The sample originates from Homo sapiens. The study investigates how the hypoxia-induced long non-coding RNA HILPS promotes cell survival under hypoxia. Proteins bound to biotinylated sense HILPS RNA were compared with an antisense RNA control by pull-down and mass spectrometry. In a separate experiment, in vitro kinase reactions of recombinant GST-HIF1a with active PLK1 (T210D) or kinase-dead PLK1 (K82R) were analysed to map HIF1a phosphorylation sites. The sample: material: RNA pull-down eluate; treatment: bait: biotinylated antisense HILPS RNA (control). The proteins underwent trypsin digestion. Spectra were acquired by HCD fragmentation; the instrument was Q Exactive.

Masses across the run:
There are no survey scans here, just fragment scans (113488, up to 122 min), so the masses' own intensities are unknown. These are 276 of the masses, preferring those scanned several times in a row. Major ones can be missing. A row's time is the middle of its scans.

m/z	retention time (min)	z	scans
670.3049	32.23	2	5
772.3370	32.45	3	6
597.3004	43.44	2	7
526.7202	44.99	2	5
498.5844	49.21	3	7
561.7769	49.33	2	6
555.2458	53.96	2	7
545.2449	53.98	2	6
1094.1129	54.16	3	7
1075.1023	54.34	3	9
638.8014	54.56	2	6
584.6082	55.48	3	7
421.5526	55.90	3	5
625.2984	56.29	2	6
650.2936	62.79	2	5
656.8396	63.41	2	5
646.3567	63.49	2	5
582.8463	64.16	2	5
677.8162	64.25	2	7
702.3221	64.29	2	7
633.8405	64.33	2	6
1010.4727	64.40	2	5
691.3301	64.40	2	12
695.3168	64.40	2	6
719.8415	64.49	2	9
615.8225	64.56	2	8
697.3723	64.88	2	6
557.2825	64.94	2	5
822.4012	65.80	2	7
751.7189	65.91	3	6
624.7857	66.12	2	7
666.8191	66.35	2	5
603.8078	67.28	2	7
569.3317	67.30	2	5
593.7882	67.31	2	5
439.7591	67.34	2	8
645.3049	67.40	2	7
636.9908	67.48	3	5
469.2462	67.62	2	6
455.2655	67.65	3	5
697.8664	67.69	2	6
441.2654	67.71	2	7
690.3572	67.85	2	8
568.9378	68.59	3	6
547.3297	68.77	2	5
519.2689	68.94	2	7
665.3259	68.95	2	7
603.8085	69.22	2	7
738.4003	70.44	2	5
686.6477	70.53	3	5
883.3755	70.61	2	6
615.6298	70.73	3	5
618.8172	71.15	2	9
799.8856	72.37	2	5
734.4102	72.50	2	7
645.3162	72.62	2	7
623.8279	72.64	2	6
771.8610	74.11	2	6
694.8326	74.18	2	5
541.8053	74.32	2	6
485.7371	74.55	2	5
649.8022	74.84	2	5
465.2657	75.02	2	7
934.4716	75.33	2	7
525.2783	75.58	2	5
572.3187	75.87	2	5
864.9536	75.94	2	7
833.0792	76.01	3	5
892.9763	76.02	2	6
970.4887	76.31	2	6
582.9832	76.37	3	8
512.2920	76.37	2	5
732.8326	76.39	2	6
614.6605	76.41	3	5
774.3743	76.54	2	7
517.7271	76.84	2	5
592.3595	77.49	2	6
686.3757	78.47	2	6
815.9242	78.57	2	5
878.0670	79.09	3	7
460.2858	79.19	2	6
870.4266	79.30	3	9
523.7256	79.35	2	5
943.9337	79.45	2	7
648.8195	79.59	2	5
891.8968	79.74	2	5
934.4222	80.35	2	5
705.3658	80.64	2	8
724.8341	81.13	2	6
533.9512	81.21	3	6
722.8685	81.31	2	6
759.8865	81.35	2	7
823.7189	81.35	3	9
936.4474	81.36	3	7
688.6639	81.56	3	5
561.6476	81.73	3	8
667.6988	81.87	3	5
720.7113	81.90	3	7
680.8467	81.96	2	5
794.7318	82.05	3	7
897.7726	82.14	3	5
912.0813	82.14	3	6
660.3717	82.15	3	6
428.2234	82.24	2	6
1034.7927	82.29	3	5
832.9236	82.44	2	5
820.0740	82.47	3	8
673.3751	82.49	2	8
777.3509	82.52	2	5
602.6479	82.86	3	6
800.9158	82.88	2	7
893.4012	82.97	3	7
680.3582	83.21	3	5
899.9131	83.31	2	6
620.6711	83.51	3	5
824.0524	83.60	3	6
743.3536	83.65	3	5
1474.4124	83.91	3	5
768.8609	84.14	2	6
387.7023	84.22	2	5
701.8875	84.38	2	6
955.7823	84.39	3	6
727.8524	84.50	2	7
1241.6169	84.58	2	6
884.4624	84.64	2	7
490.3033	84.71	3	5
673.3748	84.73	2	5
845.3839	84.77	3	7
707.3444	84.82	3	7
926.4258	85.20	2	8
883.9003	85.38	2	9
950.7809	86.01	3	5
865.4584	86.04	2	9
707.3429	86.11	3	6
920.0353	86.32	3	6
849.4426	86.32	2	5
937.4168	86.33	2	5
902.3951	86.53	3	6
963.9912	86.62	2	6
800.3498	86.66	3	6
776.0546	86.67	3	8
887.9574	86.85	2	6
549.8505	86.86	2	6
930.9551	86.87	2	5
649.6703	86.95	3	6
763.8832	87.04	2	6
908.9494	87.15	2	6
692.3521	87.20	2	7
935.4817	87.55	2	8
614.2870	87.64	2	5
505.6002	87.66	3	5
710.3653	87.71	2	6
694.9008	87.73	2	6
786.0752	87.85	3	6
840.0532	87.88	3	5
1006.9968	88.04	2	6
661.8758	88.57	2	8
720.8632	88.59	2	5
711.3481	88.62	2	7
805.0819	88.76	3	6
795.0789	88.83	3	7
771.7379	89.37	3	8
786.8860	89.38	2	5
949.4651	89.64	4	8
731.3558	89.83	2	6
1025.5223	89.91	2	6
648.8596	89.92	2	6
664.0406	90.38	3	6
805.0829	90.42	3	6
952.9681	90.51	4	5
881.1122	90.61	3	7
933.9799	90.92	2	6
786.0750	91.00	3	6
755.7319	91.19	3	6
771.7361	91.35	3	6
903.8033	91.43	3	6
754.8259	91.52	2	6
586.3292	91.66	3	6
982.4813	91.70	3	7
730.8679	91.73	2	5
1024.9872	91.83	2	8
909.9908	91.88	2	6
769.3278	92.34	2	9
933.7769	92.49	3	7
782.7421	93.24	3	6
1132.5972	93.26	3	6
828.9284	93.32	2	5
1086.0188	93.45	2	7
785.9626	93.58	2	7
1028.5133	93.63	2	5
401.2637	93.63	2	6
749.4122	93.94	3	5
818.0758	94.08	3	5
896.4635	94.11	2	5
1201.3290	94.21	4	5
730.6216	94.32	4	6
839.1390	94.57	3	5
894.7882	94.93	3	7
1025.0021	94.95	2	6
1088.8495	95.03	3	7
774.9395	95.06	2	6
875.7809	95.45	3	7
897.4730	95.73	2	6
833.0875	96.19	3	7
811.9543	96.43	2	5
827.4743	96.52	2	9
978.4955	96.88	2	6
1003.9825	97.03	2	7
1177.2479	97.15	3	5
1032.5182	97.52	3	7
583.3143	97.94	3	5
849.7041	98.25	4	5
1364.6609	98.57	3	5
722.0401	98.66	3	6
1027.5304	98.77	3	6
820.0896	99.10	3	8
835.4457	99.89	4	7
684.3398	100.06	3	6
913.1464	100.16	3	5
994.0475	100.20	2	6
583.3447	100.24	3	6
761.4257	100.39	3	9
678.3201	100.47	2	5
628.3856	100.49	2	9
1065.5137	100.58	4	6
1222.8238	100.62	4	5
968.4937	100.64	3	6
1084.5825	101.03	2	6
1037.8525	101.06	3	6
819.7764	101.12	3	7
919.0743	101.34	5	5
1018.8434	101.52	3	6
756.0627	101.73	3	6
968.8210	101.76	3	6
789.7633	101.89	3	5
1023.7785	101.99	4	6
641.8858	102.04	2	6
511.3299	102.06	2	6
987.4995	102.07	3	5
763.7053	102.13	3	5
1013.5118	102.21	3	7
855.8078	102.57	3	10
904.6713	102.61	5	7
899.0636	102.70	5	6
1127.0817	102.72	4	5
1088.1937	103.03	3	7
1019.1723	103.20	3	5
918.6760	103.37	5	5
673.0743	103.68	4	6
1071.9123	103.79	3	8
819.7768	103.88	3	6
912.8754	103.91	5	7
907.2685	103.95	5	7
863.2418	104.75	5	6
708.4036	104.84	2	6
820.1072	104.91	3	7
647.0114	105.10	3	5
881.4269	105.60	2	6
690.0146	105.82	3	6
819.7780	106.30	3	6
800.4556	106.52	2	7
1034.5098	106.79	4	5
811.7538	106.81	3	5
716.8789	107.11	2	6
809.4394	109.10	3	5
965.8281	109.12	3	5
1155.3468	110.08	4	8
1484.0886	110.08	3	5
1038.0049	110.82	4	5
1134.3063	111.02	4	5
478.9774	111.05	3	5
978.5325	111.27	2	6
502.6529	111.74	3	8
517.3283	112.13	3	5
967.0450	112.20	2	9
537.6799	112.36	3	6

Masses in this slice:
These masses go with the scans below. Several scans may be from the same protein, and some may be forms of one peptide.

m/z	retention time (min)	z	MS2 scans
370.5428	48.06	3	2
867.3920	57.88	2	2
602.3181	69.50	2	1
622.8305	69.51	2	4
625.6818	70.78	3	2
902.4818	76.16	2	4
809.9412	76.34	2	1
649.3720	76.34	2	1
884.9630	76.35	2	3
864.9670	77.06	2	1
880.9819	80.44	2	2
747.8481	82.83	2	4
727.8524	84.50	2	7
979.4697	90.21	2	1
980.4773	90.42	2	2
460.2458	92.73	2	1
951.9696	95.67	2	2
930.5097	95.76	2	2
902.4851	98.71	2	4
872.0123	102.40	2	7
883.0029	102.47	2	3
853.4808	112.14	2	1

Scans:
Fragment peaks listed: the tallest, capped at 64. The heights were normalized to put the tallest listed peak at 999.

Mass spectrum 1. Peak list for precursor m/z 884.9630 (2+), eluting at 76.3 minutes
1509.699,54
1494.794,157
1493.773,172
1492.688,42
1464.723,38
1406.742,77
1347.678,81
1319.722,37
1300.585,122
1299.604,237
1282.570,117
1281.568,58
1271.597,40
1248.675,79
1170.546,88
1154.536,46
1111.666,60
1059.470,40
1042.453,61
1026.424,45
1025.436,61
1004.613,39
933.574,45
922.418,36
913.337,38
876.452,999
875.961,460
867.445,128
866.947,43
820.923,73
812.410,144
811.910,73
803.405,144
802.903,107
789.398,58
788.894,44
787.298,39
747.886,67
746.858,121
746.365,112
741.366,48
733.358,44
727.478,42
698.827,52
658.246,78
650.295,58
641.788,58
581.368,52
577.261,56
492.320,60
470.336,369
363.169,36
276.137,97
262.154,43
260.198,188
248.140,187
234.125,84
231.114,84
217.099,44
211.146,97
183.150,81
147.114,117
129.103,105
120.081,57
Explained peaks: 147.114 = y1, 260.198 = y2, 470.336 = y4, 727.478 = y6, 1111.666 = y10, 1248.675 = y11, 1319.722 = y12, 1406.742 = y13, 1493.773 = y14, 820.923 = y15^2+, 276.137 = b2, 363.169 = b3, 658.246 = b6, 787.298 = b7, 1042.453 = b10, 1170.546 = b11, 1299.604 = b12, 650.295 = b12^2+, 698.827 = b13^2+, 1509.699 = b14, 811.910 = b15^2+, 129.103 = y1-H2O, 581.368 = y5-H2O, 812.410 = y15-NH3^2+, 1025.436 = b10-NH3, 577.261 = b11-NH3^2+, 1281.568 = b12-H2O, 1282.570 = b12-NH3, 641.788 = b12-NH3^2+, 1492.688 = b14-NH3, 746.365 = b14-H2O^2+, 746.858 = b14-NH3^2+, 802.903 = b15-H2O^2+, 803.405 = b15-NH3^2+, 248.140 = a2, 1271.597 = a12, 875.961 = p-H2O^2+, 876.452 = p-NH3^2+, 183.150 = int(PI-CO), 211.146 = int(PI), 120.081 = immonium F
Best hit: QFSSADEAALKEPIIK with a sodium ion in place of a proton (+21.982 Da); the site is not settled
Confidence: 0.90

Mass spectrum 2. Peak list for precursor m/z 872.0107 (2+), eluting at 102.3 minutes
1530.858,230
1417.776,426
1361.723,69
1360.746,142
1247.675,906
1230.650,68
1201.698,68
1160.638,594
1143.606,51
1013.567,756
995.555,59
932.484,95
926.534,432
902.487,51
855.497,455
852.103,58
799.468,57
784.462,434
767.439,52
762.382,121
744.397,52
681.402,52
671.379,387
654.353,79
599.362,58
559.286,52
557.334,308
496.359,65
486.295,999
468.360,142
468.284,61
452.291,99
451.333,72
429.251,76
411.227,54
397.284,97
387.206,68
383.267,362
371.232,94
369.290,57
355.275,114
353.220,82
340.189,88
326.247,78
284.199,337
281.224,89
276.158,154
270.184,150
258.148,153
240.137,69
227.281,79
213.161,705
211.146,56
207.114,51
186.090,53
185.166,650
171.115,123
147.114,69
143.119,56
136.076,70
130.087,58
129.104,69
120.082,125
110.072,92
Explained peaks: 147.114 = y1, 276.158 = y2, 486.295 = y4, 557.334 = y5, 671.379 = y6, 784.462 = y7, 855.497 = y8, 926.534 = y9, 1013.567 = y10, 1160.638 = y11, 1247.675 = y12, 1360.746 = y13, 1417.776 = y14, 1530.858 = y15, 213.161 = b2, 326.247 = b3, 383.267 = b4, 496.359 = b5, 129.104 = y1-H2O, 130.087 = y1-NH3, 258.148 = y2-H2O, 371.232 = y3-H2O, 468.284 = y4-H2O, 654.353 = y6-NH3, 767.439 = y7-NH3, 995.555 = y10-H2O, 1143.606 = y11-NH3, 1230.650 = y12-NH3, 799.468 = b8-H2O, 185.166 = a2, 355.275 = a4, 468.360 = a5, 143.119 = int(LG-CO), 171.115 = int(LG), 186.090 = int(NA), 211.146 = int(PI), 270.184 = int(VLG), 284.199 = int(LGL), 340.189 = int(PIE), 411.227 = int(APIE), 120.082 = immonium F
Best hit: LVLGLSFSAALNAPIEK
Confidence: 0.99

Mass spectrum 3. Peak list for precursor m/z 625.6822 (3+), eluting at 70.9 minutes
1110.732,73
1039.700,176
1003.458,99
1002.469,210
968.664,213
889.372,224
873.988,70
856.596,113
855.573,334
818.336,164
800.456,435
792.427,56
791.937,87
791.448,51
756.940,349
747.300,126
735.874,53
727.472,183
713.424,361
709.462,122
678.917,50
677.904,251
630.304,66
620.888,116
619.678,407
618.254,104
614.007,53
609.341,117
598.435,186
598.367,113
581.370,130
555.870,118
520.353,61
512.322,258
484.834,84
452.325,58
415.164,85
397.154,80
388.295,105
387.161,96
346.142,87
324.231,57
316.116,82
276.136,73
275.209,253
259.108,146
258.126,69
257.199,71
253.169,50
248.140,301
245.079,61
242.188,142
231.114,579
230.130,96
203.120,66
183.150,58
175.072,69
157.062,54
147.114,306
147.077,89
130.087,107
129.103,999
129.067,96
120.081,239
Relative to scan 1, the neutral mass is about 106.11 Da heavier. Recurring here: scan 1's b2 and y1. Shifted by that mass, divided by the ion's charge: scan 1's y15^2+ to 873.988 (y16^2+ here).
Explained peaks: 147.114 = y1, 275.209 = y2, 388.295 = y3, 598.435 = y5, 727.472 = y6, 855.573 = y7, 968.664 = y8, 484.834 = y8^2+, 1039.700 = y9, 520.353 = y9^2+, 1110.732 = y10, 555.870 = y10^2+, 677.904 = y12^2+, 713.424 = y13^2+, 756.940 = y14^2+, 800.456 = y15^2+, 873.988 = y16^2+, 276.136 = b2, 129.103 = y1-H2O, 130.087 = y1-NH3, 257.199 = y2-H2O, 709.462 = y6-H2O, 791.448 = y15-H2O^2+, 791.937 = y15-NH3^2+, 258.126 = b2-H2O, 259.108 = b2-NH3, 346.142 = b3-NH3, 618.254 = b6-H2O, 747.300 = b7-H2O, 818.336 = b8-H2O, 889.372 = b9-H2O, 1002.469 = b10-H2O, 630.304 = b12-H2O^2+, 248.140 = a2, 619.678 = p-H2O^3+, 147.077 = int(SS-CO), 157.062 = int(SS-H2O), 175.072 = int(SS), 242.188 = int(LK), 245.079 = int(DE), 316.116 = int(ADE), 324.231 = int(PII), 452.325 = int(PIIK), 120.081 = immonium F
Best hit: QFSSADEAALKEPIIKK
Confidence: 0.99

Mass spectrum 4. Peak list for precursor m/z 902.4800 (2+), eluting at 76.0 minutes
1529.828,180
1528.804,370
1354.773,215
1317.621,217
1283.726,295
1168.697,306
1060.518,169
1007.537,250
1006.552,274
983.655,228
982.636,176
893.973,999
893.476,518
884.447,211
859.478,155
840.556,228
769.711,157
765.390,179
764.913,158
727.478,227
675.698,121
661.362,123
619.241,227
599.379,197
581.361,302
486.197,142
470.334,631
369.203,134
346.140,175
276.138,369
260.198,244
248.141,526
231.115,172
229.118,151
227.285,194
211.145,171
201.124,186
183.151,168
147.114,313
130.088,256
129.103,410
Compared with scan 1, the neutral mass is about 35.03 Da heavier. The peaks in common include that scan's b2, y1, y2, y4 and y6. Shifted by that mass: that scan's y11 to 1283.726, y12 to 1354.773, y14 to 1528.804.
Explained peaks: 147.114 = y1, 260.198 = y2, 470.334 = y4, 599.379 = y5, 727.478 = y6, 840.556 = y7, 982.636 = y9, 1168.697 = y10, 1283.726 = y11, 1354.773 = y12, 1528.804 = y14, 764.913 = y14^2+, 276.138 = b2, 129.103 = y1-H2O, 130.088 = y1-NH3, 581.361 = y5-H2O, 346.140 = b3-NH3, 619.241 = b6-NH3, 1317.621 = b12-NH3, 248.141 = a2, 893.476 = p-H2O^2+, 893.973 = p-NH3^2+, 183.151 = int(PI-CO), 211.145 = int(PI)
Best hit: QFSSADE[+57.0215]AALKEPIIK
Confidence: 0.75
Next best: none of these (0.25)

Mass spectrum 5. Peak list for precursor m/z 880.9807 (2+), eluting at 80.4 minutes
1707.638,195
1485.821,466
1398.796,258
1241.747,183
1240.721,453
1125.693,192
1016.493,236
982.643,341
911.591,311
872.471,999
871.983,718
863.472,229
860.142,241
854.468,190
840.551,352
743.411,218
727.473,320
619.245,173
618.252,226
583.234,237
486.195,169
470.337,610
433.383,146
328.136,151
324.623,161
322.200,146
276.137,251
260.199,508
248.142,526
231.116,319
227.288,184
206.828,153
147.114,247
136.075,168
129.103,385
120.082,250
Against scan 1, the neutral mass is about 7.96 Da lighter. Recurring here: that scan's b2, y1, y2, y4 and y6. Shifted by that mass: scan 1's y11 to 1240.721, y13 to 1398.796, y14 to 1485.821.
Explained peaks: 147.114 = y1, 260.199 = y2, 470.337 = y4, 727.473 = y6, 840.551 = y7, 911.591 = y8, 982.643 = y9, 1125.693 = y10, 1240.721 = y11, 1398.796 = y13, 1485.821 = y14, 743.411 = y14^2+, 276.137 = b2, 129.103 = y1-H2O, 618.252 = b6-H2O, 619.245 = b6-NH3, 1016.493 = b10-H2O, 248.142 = a2, 871.983 = p-H2O^2+, 872.471 = p-NH3^2+, 120.082 = immonium F
Best hit: QFSSADE[+14.0157]AALKEPIIK
Confidence: 0.90

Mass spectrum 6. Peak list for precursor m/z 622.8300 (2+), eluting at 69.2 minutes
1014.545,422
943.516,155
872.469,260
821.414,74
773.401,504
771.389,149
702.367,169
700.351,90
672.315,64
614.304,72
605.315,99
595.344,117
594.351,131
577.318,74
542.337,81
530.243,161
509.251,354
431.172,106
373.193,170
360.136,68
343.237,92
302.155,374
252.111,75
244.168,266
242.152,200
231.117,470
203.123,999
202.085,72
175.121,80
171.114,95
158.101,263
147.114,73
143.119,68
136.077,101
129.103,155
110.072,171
Explained peaks: 147.114 = y1, 244.168 = y2, 343.237 = y3, 542.337 = y5, 702.367 = y6, 773.401 = y7, 872.469 = y8, 943.516 = y9, 1014.545 = y10, 231.117 = b2, 302.155 = b3, 373.193 = b4, 129.103 = y1-H2O, 203.123 = a2, 143.119 = int(VA-CO), 171.114 = int(VA), 242.152 = int(VAA), 360.136 = int(C[+57.0215]AQ), 431.172 = int(AC[+57.0215]AQ)
Best hit: MVAAVAC[+57.0215]AQVPK
Confidence: 0.99

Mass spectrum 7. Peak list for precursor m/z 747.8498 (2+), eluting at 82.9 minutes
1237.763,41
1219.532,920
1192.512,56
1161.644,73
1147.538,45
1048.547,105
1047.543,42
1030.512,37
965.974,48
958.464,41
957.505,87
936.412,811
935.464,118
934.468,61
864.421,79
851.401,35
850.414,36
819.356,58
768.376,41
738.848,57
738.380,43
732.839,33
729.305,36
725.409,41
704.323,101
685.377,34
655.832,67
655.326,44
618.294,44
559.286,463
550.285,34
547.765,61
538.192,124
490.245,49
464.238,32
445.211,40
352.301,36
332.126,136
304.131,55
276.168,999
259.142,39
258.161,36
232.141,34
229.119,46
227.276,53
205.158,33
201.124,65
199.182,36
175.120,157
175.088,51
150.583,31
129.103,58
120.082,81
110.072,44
Explained peaks: no ion series assigned
Best hit: no confident match

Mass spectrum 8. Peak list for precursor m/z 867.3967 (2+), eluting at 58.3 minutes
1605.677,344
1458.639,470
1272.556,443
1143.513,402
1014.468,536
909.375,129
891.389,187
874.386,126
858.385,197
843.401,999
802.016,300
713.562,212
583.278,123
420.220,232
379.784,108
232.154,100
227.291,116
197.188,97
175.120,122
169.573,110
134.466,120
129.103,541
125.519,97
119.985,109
Explained peaks: 175.120 = y1, 420.220 = y4, 583.278 = y5, 843.401 = y7, 1014.468 = y9, 1143.513 = y10, 1272.556 = y11, 1458.639 = y12, 1605.677 = y13, 891.389 = b7, 858.385 = p-H2O^2+
Best hit: KFE[+57.0215]EEGNPYYSSAR
Confidence: 0.70
Next best: KFEE[+57.0215]EGNPYYSSAR (0.05); none of these (0.25)
Localization is not certain.

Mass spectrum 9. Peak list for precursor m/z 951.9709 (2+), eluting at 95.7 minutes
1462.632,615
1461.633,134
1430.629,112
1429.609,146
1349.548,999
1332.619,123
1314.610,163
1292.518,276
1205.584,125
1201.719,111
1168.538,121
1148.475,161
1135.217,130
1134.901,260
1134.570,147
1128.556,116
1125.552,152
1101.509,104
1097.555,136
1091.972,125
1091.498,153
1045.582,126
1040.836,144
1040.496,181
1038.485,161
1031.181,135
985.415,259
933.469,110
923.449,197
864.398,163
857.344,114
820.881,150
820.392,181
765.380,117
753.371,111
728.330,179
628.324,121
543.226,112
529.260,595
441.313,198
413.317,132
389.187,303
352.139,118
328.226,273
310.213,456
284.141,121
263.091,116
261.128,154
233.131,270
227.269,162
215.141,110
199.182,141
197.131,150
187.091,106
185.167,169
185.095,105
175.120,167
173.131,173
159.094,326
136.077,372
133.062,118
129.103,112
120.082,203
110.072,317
Explained peaks: 175.120 = y1, 857.344 = y8, 985.415 = y10, 1148.475 = y11, 1292.518 = y13, 1349.548 = y14, 1462.632 = y15, 215.141 = b2, 328.226 = b3, 441.313 = b4, 197.131 = b2-H2O, 310.213 = b3-H2O, 413.317 = a4, 136.077 = immonium Y
Best hit: ITLIIGGSYGAGNYGMCGR
Confidence: 0.99

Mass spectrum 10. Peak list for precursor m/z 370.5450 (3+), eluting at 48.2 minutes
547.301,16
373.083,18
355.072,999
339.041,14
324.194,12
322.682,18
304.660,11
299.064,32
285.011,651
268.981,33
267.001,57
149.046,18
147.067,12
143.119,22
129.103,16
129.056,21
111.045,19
Explained peaks: no ion series assigned
Best hit: unknown

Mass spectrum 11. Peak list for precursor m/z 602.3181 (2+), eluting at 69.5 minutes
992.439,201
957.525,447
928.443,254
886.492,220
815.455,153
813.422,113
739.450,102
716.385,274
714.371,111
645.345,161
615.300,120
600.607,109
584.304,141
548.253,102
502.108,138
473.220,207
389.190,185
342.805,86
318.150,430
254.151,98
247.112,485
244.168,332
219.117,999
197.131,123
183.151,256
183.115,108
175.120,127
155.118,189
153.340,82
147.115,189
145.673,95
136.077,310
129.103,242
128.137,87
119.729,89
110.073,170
Explained peaks: 147.115 = y1, 244.168 = y2, 645.345 = y6, 716.385 = y7, 815.455 = y8, 886.492 = y9, 957.525 = y10, 247.112 = b2, 318.150 = b3, 389.190 = b4, 129.103 = y1-H2O, 183.115 = b2-CH4SO, 254.151 = b3-CH4SO, 219.117 = a2, 197.131 = int(VP)
Best hit: M[+15.9949]VAAVACAQVPK
Confidence: 0.99

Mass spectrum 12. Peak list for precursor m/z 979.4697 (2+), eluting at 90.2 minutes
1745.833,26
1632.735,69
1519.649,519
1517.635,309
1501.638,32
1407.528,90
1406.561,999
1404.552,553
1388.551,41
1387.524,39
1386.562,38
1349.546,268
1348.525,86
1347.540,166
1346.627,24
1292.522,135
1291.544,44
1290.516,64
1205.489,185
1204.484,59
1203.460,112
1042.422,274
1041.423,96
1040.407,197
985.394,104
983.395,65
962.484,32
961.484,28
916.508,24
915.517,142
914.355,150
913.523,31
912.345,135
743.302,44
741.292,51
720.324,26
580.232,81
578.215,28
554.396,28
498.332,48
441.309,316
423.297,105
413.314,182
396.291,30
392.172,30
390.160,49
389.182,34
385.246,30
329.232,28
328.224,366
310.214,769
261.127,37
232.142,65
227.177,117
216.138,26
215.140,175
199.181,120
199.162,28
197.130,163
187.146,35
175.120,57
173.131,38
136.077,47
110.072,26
Explained peaks: no ion series assigned
Best hit: not identified

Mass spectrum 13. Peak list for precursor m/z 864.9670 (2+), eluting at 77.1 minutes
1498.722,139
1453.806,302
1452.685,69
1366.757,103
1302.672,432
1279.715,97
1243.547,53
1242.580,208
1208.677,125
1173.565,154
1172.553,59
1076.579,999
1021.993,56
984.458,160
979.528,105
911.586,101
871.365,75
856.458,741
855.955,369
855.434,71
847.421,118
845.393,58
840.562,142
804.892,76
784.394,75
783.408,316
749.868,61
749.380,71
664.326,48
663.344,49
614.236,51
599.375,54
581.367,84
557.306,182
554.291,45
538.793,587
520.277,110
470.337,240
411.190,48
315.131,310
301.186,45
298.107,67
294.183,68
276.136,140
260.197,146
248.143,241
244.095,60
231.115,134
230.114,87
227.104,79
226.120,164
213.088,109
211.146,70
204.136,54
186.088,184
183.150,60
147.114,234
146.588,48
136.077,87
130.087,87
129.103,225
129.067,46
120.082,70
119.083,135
Against scan 5, this peptide measures about 32.03 Da lighter. The peaks in common include scan 5's b2, y1, y2, y4, y7 and y8. Moved by the same mass: scan 5's y11 to 1208.677, y13 to 1366.757, y14 to 1453.806.
Explained peaks: 147.114 = y1, 260.197 = y2, 470.337 = y4, 599.375 = y5, 840.562 = y7, 911.586 = y8, 1208.677 = y11, 1279.715 = y12, 1366.757 = y13, 1453.806 = y14, 276.136 = b2, 129.103 = y1-H2O, 130.087 = y1-NH3, 581.367 = y5-H2O, 871.365 = b9-H2O, 984.458 = b10-H2O, 1242.580 = b12-NH3, 1452.685 = b14-NH3, 783.408 = b15-NH3^2+, 248.143 = a2, 855.955 = p-H2O^2+, 856.458 = p-NH3^2+, 183.150 = int(PI-CO), 211.146 = int(PI), 227.104 = int(EP), 120.082 = immonium F
Best hit: QFSSAD[-18.0106]EAALKEPIIK
Confidence: 0.70
Next best: QFSSADE[-18.0106]AALKEPIIK (0.15); none of these (0.15)
Localization is not certain.

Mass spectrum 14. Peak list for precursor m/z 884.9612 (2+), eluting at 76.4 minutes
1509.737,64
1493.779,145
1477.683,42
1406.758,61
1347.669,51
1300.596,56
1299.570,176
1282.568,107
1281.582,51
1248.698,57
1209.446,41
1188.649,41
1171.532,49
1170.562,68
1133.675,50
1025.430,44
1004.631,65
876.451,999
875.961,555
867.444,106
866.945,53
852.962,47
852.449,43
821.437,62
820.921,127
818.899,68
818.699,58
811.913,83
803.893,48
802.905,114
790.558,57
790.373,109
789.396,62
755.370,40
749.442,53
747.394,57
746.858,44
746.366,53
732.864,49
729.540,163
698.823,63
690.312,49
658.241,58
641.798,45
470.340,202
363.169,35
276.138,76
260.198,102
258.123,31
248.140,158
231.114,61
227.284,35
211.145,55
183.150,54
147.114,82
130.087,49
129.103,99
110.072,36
Same precursor as scan 1 and at about the same time. A modification may sit on another residue here, which would move the fragments between the two sites. Recurring here: that scan's b15^2+, y1, y2, y4, y11, y13, y14 and y15^2+.
Explained peaks: 147.114 = y1, 260.198 = y2, 470.340 = y4, 749.442 = y6, 1004.631 = y9, 1133.675 = y10, 1248.698 = y11, 1406.758 = y13, 1493.779 = y14, 747.394 = y14^2+, 820.921 = y15^2+, 276.138 = b2, 363.169 = b3, 1299.570 = b12, 698.823 = b13^2+, 1509.737 = b14, 755.370 = b14^2+, 811.913 = b15^2+, 129.103 = y1-H2O, 130.087 = y1-NH3, 258.123 = b2-H2O, 1281.582 = b12-H2O, 1282.568 = b12-NH3, 641.798 = b12-NH3^2+, 690.312 = b13-NH3^2+, 746.366 = b14-H2O^2+, 746.858 = b14-NH3^2+, 802.905 = b15-H2O^2+, 248.140 = a2, 875.961 = p-H2O^2+, 876.451 = p-NH3^2+, 183.150 = int(PI-CO), 211.145 = int(PI)
Best hit: QFSSADEAALKEPIIK plus a sodium ion in place of a proton (+21.982 Da), site not determined
Confidence: 0.90

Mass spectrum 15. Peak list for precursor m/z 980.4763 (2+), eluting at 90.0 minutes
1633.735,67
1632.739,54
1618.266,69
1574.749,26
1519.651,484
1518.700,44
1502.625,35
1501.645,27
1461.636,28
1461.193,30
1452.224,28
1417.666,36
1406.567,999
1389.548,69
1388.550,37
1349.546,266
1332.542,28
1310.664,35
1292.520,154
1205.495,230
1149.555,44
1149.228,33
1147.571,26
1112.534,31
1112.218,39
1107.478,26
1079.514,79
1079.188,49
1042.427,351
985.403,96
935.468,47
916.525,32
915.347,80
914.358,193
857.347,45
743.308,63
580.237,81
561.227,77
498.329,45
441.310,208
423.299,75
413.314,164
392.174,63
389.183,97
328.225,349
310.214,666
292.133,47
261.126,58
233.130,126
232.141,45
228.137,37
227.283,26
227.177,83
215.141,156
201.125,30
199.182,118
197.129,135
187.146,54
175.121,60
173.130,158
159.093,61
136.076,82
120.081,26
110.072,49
Against scan 9, the neutral mass is about 57.01 Da heavier. The peaks in common include that scan's b2, b3, b4 and y1. Shifted by that mass: scan 9's y10 to 1042.427, y11 to 1205.495, y13 to 1349.546, y14 to 1406.567, y15 to 1519.651.
Explained peaks: 175.121 = y1, 232.141 = y2, 392.174 = y3, 580.237 = y5, 743.308 = y6, 857.347 = y7, 985.403 = y9, 1042.427 = y10, 1205.495 = y11, 1292.520 = y12, 1349.546 = y13, 1406.567 = y14, 1519.651 = y15, 1632.739 = y16, 215.141 = b2, 328.225 = b3, 441.310 = b4, 1388.550 = y14-H2O, 1389.548 = y14-NH3, 1501.645 = y15-H2O, 1502.625 = y15-NH3, 197.129 = b2-H2O, 310.214 = b3-H2O, 423.299 = b4-H2O, 187.146 = a2, 413.314 = a4, 199.182 = int(LI-CO), 227.177 = int(LI), 228.137 = int(IGG), 292.133 = int(YGA), 136.076 = immonium Y, 1633.735 = y16 iso1
Best hit: ITLIIGGSYGAGNYGMC[+57.0215]GR
Confidence: 0.99

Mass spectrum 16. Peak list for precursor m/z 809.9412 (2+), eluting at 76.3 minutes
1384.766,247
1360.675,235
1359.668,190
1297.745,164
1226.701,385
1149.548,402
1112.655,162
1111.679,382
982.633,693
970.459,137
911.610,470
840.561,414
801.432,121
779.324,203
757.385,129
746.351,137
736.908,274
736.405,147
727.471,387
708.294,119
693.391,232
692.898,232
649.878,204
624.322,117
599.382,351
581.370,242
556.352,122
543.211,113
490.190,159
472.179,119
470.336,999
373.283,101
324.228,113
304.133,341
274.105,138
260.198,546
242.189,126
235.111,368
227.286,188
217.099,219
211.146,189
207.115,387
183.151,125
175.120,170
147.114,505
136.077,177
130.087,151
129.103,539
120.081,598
Against scan 5, the neutral mass is about 142.08 Da lighter. Shared peaks include scan 5's y1, y2, y4, y6, y7, y8 and y9.
Explained peaks: 147.114 = y1, 260.198 = y2, 373.283 = y3, 470.336 = y4, 599.382 = y5, 727.471 = y6, 840.561 = y7, 911.610 = y8, 982.633 = y9, 1111.679 = y10, 556.352 = y10^2+, 1226.701 = y11, 1297.745 = y12, 1384.766 = y13, 692.898 = y13^2+, 736.405 = y14^2+, 235.111 = b2, 708.294 = b7, 779.324 = b8, 1149.548 = b11, 1359.668 = b13, 129.103 = y1-H2O, 130.087 = y1-NH3, 242.189 = y2-H2O, 581.370 = y5-H2O, 217.099 = b2-H2O, 304.133 = b3-H2O, 490.190 = b5-H2O, 207.115 = a2, 801.432 = p-NH3^2+, 183.151 = int(PI-CO), 211.146 = int(PI), 274.105 = int(SAD), 324.228 = int(PII), 120.081 = immonium F, 1360.675 = b13 iso1
Best hit: FSSADEAALKEPIIK
Confidence: 0.99

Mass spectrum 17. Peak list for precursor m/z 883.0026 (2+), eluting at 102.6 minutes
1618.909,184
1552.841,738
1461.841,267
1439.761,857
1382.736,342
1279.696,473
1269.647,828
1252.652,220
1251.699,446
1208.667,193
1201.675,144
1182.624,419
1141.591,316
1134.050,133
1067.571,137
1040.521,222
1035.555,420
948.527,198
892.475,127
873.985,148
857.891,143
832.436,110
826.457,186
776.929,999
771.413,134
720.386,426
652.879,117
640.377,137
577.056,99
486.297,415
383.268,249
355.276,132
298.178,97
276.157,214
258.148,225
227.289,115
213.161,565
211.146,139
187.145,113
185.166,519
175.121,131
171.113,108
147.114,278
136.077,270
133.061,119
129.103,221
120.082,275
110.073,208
Explained peaks: no ion series assigned
Best hit: unassigned

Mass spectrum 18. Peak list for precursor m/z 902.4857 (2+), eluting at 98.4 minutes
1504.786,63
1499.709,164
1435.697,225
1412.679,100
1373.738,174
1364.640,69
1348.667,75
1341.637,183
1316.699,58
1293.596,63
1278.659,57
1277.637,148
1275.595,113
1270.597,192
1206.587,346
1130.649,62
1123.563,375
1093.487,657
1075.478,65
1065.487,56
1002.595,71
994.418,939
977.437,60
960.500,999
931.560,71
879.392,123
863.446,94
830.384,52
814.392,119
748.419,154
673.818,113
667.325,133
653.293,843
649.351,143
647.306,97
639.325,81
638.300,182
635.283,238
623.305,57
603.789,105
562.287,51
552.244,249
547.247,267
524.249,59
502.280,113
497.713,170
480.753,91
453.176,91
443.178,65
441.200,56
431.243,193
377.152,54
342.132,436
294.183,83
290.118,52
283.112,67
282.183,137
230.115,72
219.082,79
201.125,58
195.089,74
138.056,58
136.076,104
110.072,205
Explained peaks: 931.560 = y9, 1002.595 = y10, 1130.649 = y11, 1316.699 = y13, 1373.738 = y14, 1504.786 = y15, 201.125 = b2, 431.243 = b4, 282.183 = b3-H2O
Best hit: ISVMGGEQAAN[+0.9840]VLATITK
Confidence: 0.80
Next best: none of these (0.20)

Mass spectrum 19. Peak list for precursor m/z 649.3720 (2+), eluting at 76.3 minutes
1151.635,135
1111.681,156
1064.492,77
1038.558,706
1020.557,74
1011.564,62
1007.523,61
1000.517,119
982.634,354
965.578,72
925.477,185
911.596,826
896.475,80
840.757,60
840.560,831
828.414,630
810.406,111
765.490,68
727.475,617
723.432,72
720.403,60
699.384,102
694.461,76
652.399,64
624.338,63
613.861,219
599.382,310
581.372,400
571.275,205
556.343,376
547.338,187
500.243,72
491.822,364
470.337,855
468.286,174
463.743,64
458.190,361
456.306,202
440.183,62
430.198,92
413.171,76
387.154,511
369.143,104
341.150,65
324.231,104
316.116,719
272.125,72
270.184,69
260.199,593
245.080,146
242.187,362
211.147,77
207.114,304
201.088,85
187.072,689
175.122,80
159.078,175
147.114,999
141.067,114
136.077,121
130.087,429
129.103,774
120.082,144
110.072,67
Against scan 16, this peptide measures about 321.14 Da lighter. Recurring here: that scan's y4, y5, y6, y7, y8, y9, y10 and y10^2+. Shifted by that mass: scan 16's b7 to 387.154 (b4 here), b8 to 458.190 (b5 here), b11 to 828.414 (b8 here).
Explained peaks: 147.114 = y1, 260.199 = y2, 470.337 = y4, 599.382 = y5, 727.475 = y6, 840.560 = y7, 911.596 = y8, 456.306 = y8^2+, 982.634 = y9, 491.822 = y9^2+, 1111.681 = y10, 556.343 = y10^2+, 613.861 = y11^2+, 187.072 = b2, 316.116 = b3, 387.154 = b4, 458.190 = b5, 571.275 = b6, 828.414 = b8, 925.477 = b9, 1038.558 = b10, 1151.635 = b11, 129.103 = y1-H2O, 130.087 = y1-NH3, 242.187 = y2-H2O, 581.372 = y5-H2O, 547.338 = y10-H2O^2+, 369.143 = b4-H2O, 440.183 = b5-H2O, 810.406 = b8-H2O, 159.078 = a2, 430.198 = a5, 201.088 = int(EA), 211.147 = int(PI), 245.080 = int(DE), 272.125 = int(EAA), 324.231 = int(PII), 468.286 = int(LKEP)
Best hit: ADEAALKEPIIK
Confidence: 0.99

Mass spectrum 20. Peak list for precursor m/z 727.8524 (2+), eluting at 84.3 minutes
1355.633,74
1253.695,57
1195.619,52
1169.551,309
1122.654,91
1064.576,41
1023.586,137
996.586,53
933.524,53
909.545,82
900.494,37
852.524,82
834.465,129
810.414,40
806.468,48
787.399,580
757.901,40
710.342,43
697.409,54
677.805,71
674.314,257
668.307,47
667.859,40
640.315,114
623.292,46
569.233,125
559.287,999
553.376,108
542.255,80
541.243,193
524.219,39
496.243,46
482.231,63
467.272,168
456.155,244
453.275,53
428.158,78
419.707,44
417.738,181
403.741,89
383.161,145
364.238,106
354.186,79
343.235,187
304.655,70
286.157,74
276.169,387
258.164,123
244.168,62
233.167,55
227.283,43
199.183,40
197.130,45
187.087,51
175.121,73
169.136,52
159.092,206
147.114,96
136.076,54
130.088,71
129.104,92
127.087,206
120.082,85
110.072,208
Explained peaks: 175.121 = y1, 276.169 = y2, 559.287 = y5, 674.314 = y6, 787.399 = y7, 1169.551 = y11, 1355.633 = y12, 286.157 = b2, 668.307 = b6, 542.255 = y5-NH3, 258.164 = a2, 640.315 = a6, 383.161 = int(D[-18.0106]DGI), 456.155 = int(WD[-18.0106]DG), 159.092 = immonium W
Best hit: VWD[-18.0106]DGIIDPADTR
Confidence: 0.50
Next best: VWDD[-18.0106]GIIDPADTR (0.40)
Localization is not certain.

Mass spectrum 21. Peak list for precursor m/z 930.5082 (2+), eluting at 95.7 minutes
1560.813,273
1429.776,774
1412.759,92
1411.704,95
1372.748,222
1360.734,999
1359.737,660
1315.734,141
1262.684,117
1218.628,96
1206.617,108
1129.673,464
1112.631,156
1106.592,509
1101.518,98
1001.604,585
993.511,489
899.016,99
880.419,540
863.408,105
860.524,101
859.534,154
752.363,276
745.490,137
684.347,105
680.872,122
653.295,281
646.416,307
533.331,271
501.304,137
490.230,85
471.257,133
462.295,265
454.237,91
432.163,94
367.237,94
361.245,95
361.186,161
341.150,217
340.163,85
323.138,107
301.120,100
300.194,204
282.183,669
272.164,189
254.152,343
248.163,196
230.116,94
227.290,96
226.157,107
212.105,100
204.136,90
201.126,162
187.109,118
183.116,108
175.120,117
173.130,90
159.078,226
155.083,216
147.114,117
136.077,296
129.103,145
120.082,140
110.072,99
Explained peaks: 147.114 = y1, 248.163 = y2, 361.245 = y3, 462.295 = y4, 533.331 = y5, 646.416 = y6, 745.490 = y7, 859.534 = y8, 1001.604 = y10, 501.304 = y10^2+, 1129.673 = y11, 1315.734 = y12, 1372.748 = y13, 1429.776 = y14, 1560.813 = y15, 201.126 = b2, 300.194 = b3, 129.103 = y1-H2O, 1112.631 = y11-NH3, 1412.759 = y14-NH3, 183.116 = b2-H2O, 282.183 = b3-H2O, 173.130 = a2, 187.109 = int(SV)
Best hit: ISVMGGE[+57.0215]QAANVLATITK
Confidence: 0.90

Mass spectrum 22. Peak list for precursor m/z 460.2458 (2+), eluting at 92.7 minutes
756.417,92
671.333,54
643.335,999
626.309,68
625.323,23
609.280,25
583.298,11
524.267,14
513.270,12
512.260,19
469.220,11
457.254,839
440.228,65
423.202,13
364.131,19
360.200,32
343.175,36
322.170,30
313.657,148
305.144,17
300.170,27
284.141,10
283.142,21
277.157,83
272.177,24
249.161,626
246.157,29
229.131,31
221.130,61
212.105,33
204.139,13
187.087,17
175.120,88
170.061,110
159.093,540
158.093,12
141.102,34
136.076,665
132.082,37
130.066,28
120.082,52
Explained peaks: 175.120 = y1, 246.157 = y2, 360.200 = y3, 457.254 = y4, 229.131 = y4^2+, 643.335 = y5, 322.170 = y5^2+, 756.417 = y6, 277.157 = b2, 158.093 = y1-NH3, 343.175 = y3-NH3, 440.228 = y4-NH3, 626.309 = y5-NH3, 313.657 = y5-NH3^2+, 249.161 = a2, 212.105 = int(PN), 272.177 = int(IW-CO), 283.142 = int(PNA), 284.141 = int(WP), 300.170 = int(IW), 469.220 = int(WPNA), 136.076 = immonium Y, 159.093 = immonium W
Best hit: YIWPNAR
Confidence: 0.99

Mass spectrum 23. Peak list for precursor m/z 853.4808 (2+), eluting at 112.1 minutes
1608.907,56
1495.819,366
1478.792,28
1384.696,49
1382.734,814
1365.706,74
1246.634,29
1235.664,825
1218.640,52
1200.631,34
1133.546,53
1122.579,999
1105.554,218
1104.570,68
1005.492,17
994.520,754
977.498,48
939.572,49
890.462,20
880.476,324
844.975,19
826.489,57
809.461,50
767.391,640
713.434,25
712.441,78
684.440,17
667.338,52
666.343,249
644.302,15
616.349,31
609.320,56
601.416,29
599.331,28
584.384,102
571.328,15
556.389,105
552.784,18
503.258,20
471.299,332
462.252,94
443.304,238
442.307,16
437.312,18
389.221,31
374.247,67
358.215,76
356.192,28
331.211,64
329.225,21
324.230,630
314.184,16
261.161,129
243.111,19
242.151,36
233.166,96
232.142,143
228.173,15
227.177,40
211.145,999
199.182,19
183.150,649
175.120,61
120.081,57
Explained peaks: 175.120 = y1, 232.142 = y2, 331.211 = y3, 462.252 = y4, 609.320 = y5, 666.343 = y6, 767.391 = y7, 880.476 = y8, 994.520 = y9, 1122.579 = y10, 1235.664 = y11, 1382.734 = y12, 1495.819 = y13, 1608.907 = y14, 211.145 = b2, 324.230 = b3, 471.299 = b4, 584.384 = b5, 712.441 = b6, 826.489 = b7, 939.572 = b8, 314.184 = y3-NH3, 977.498 = y9-NH3, 1104.570 = y10-H2O, 1105.554 = y10-NH3, 552.784 = y10-H2O^2+, 1218.640 = y11-NH3, 1365.706 = y12-NH3, 1478.792 = y13-NH3, 809.461 = b7-NH3, 183.150 = a2, 443.304 = a4, 556.389 = a5, 844.975 = p-NH3^2+, 199.182 = int(LL-CO), 227.177 = int(LL), 233.166 = int(LF-CO), 242.151 = int(LQ), 243.111 = int(QN), 261.161 = int(LF), 356.192 = int(LQN), 374.247 = int(LLF), 389.221 = int(FLQ), 120.081 = immonium F
Best hit: PLLFLQNITGFMVGR
Confidence: 0.99

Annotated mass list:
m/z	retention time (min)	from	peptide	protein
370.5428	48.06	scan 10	no label	-
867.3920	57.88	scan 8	KFE[+57.0215]EEGNPYYSSAR (uncertain)	MCCC2, if the peptide is right
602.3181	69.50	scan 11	M[+15.9949]VAAVACAQVPK	MCCC2
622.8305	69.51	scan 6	MVAAVAC[+57.0215]AQVPK	MCCC2
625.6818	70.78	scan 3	QFSSADEAALKEPIIKK	MCCC2
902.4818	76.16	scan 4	QFSSADE[+57.0215]AALKEPIIK (uncertain)	MCCC2, if the peptide is right
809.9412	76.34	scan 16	FSSADEAALKEPIIK	MCCC2
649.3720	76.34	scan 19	ADEAALKEPIIK	MCCC2
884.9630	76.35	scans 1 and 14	QFSSADEAALKEPIIK and a sodium ion in place of a proton (+21.982 Da), position not fixed by the fragments	MCCC2
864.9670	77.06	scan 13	QFSSAD[-18.0106]EAALKEPIIK (site uncertain)	MCCC2
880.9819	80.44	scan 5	QFSSADE[+14.0157]AALKEPIIK	MCCC2
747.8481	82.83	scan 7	no label	-
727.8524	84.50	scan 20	VWD[-18.0106]DGIIDPADTR (site uncertain)	MCCC2
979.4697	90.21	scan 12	no label	-
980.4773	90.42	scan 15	ITLIIGGSYGAGNYGMC[+57.0215]GR	MCCC2
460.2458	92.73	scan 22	YIWPNAR	MCCC2
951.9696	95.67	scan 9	ITLIIGGSYGAGNYGMCGR	MCCC2
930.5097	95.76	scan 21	ISVMGGE[+57.0215]QAANVLATITK	MCCC2
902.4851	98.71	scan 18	ISVMGGEQAAN[+0.9840]VLATITK (uncertain)	MCCC2, if the peptide is right
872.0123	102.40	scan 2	LVLGLSFSAALNAPIEK	MCCC2
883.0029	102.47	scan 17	no label	-
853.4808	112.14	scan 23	PLLFLQNITGFMVGR	MCCC2

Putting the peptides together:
- Scans 1, 2, 3, 5, 6, 9, 11, 13, 14, 15, 16, 19, 20, 21, 22 and 23: 11 peptides of Methylcrotonoyl-CoA carboxylase beta chain, mitochondrial (MCCC2, Q9HCC0). These scans cover residues 397-411, 425-455, 463-487, 496-512 and 526-555 of its 563 residues. Scans 4, 8 and 18 may belong here too.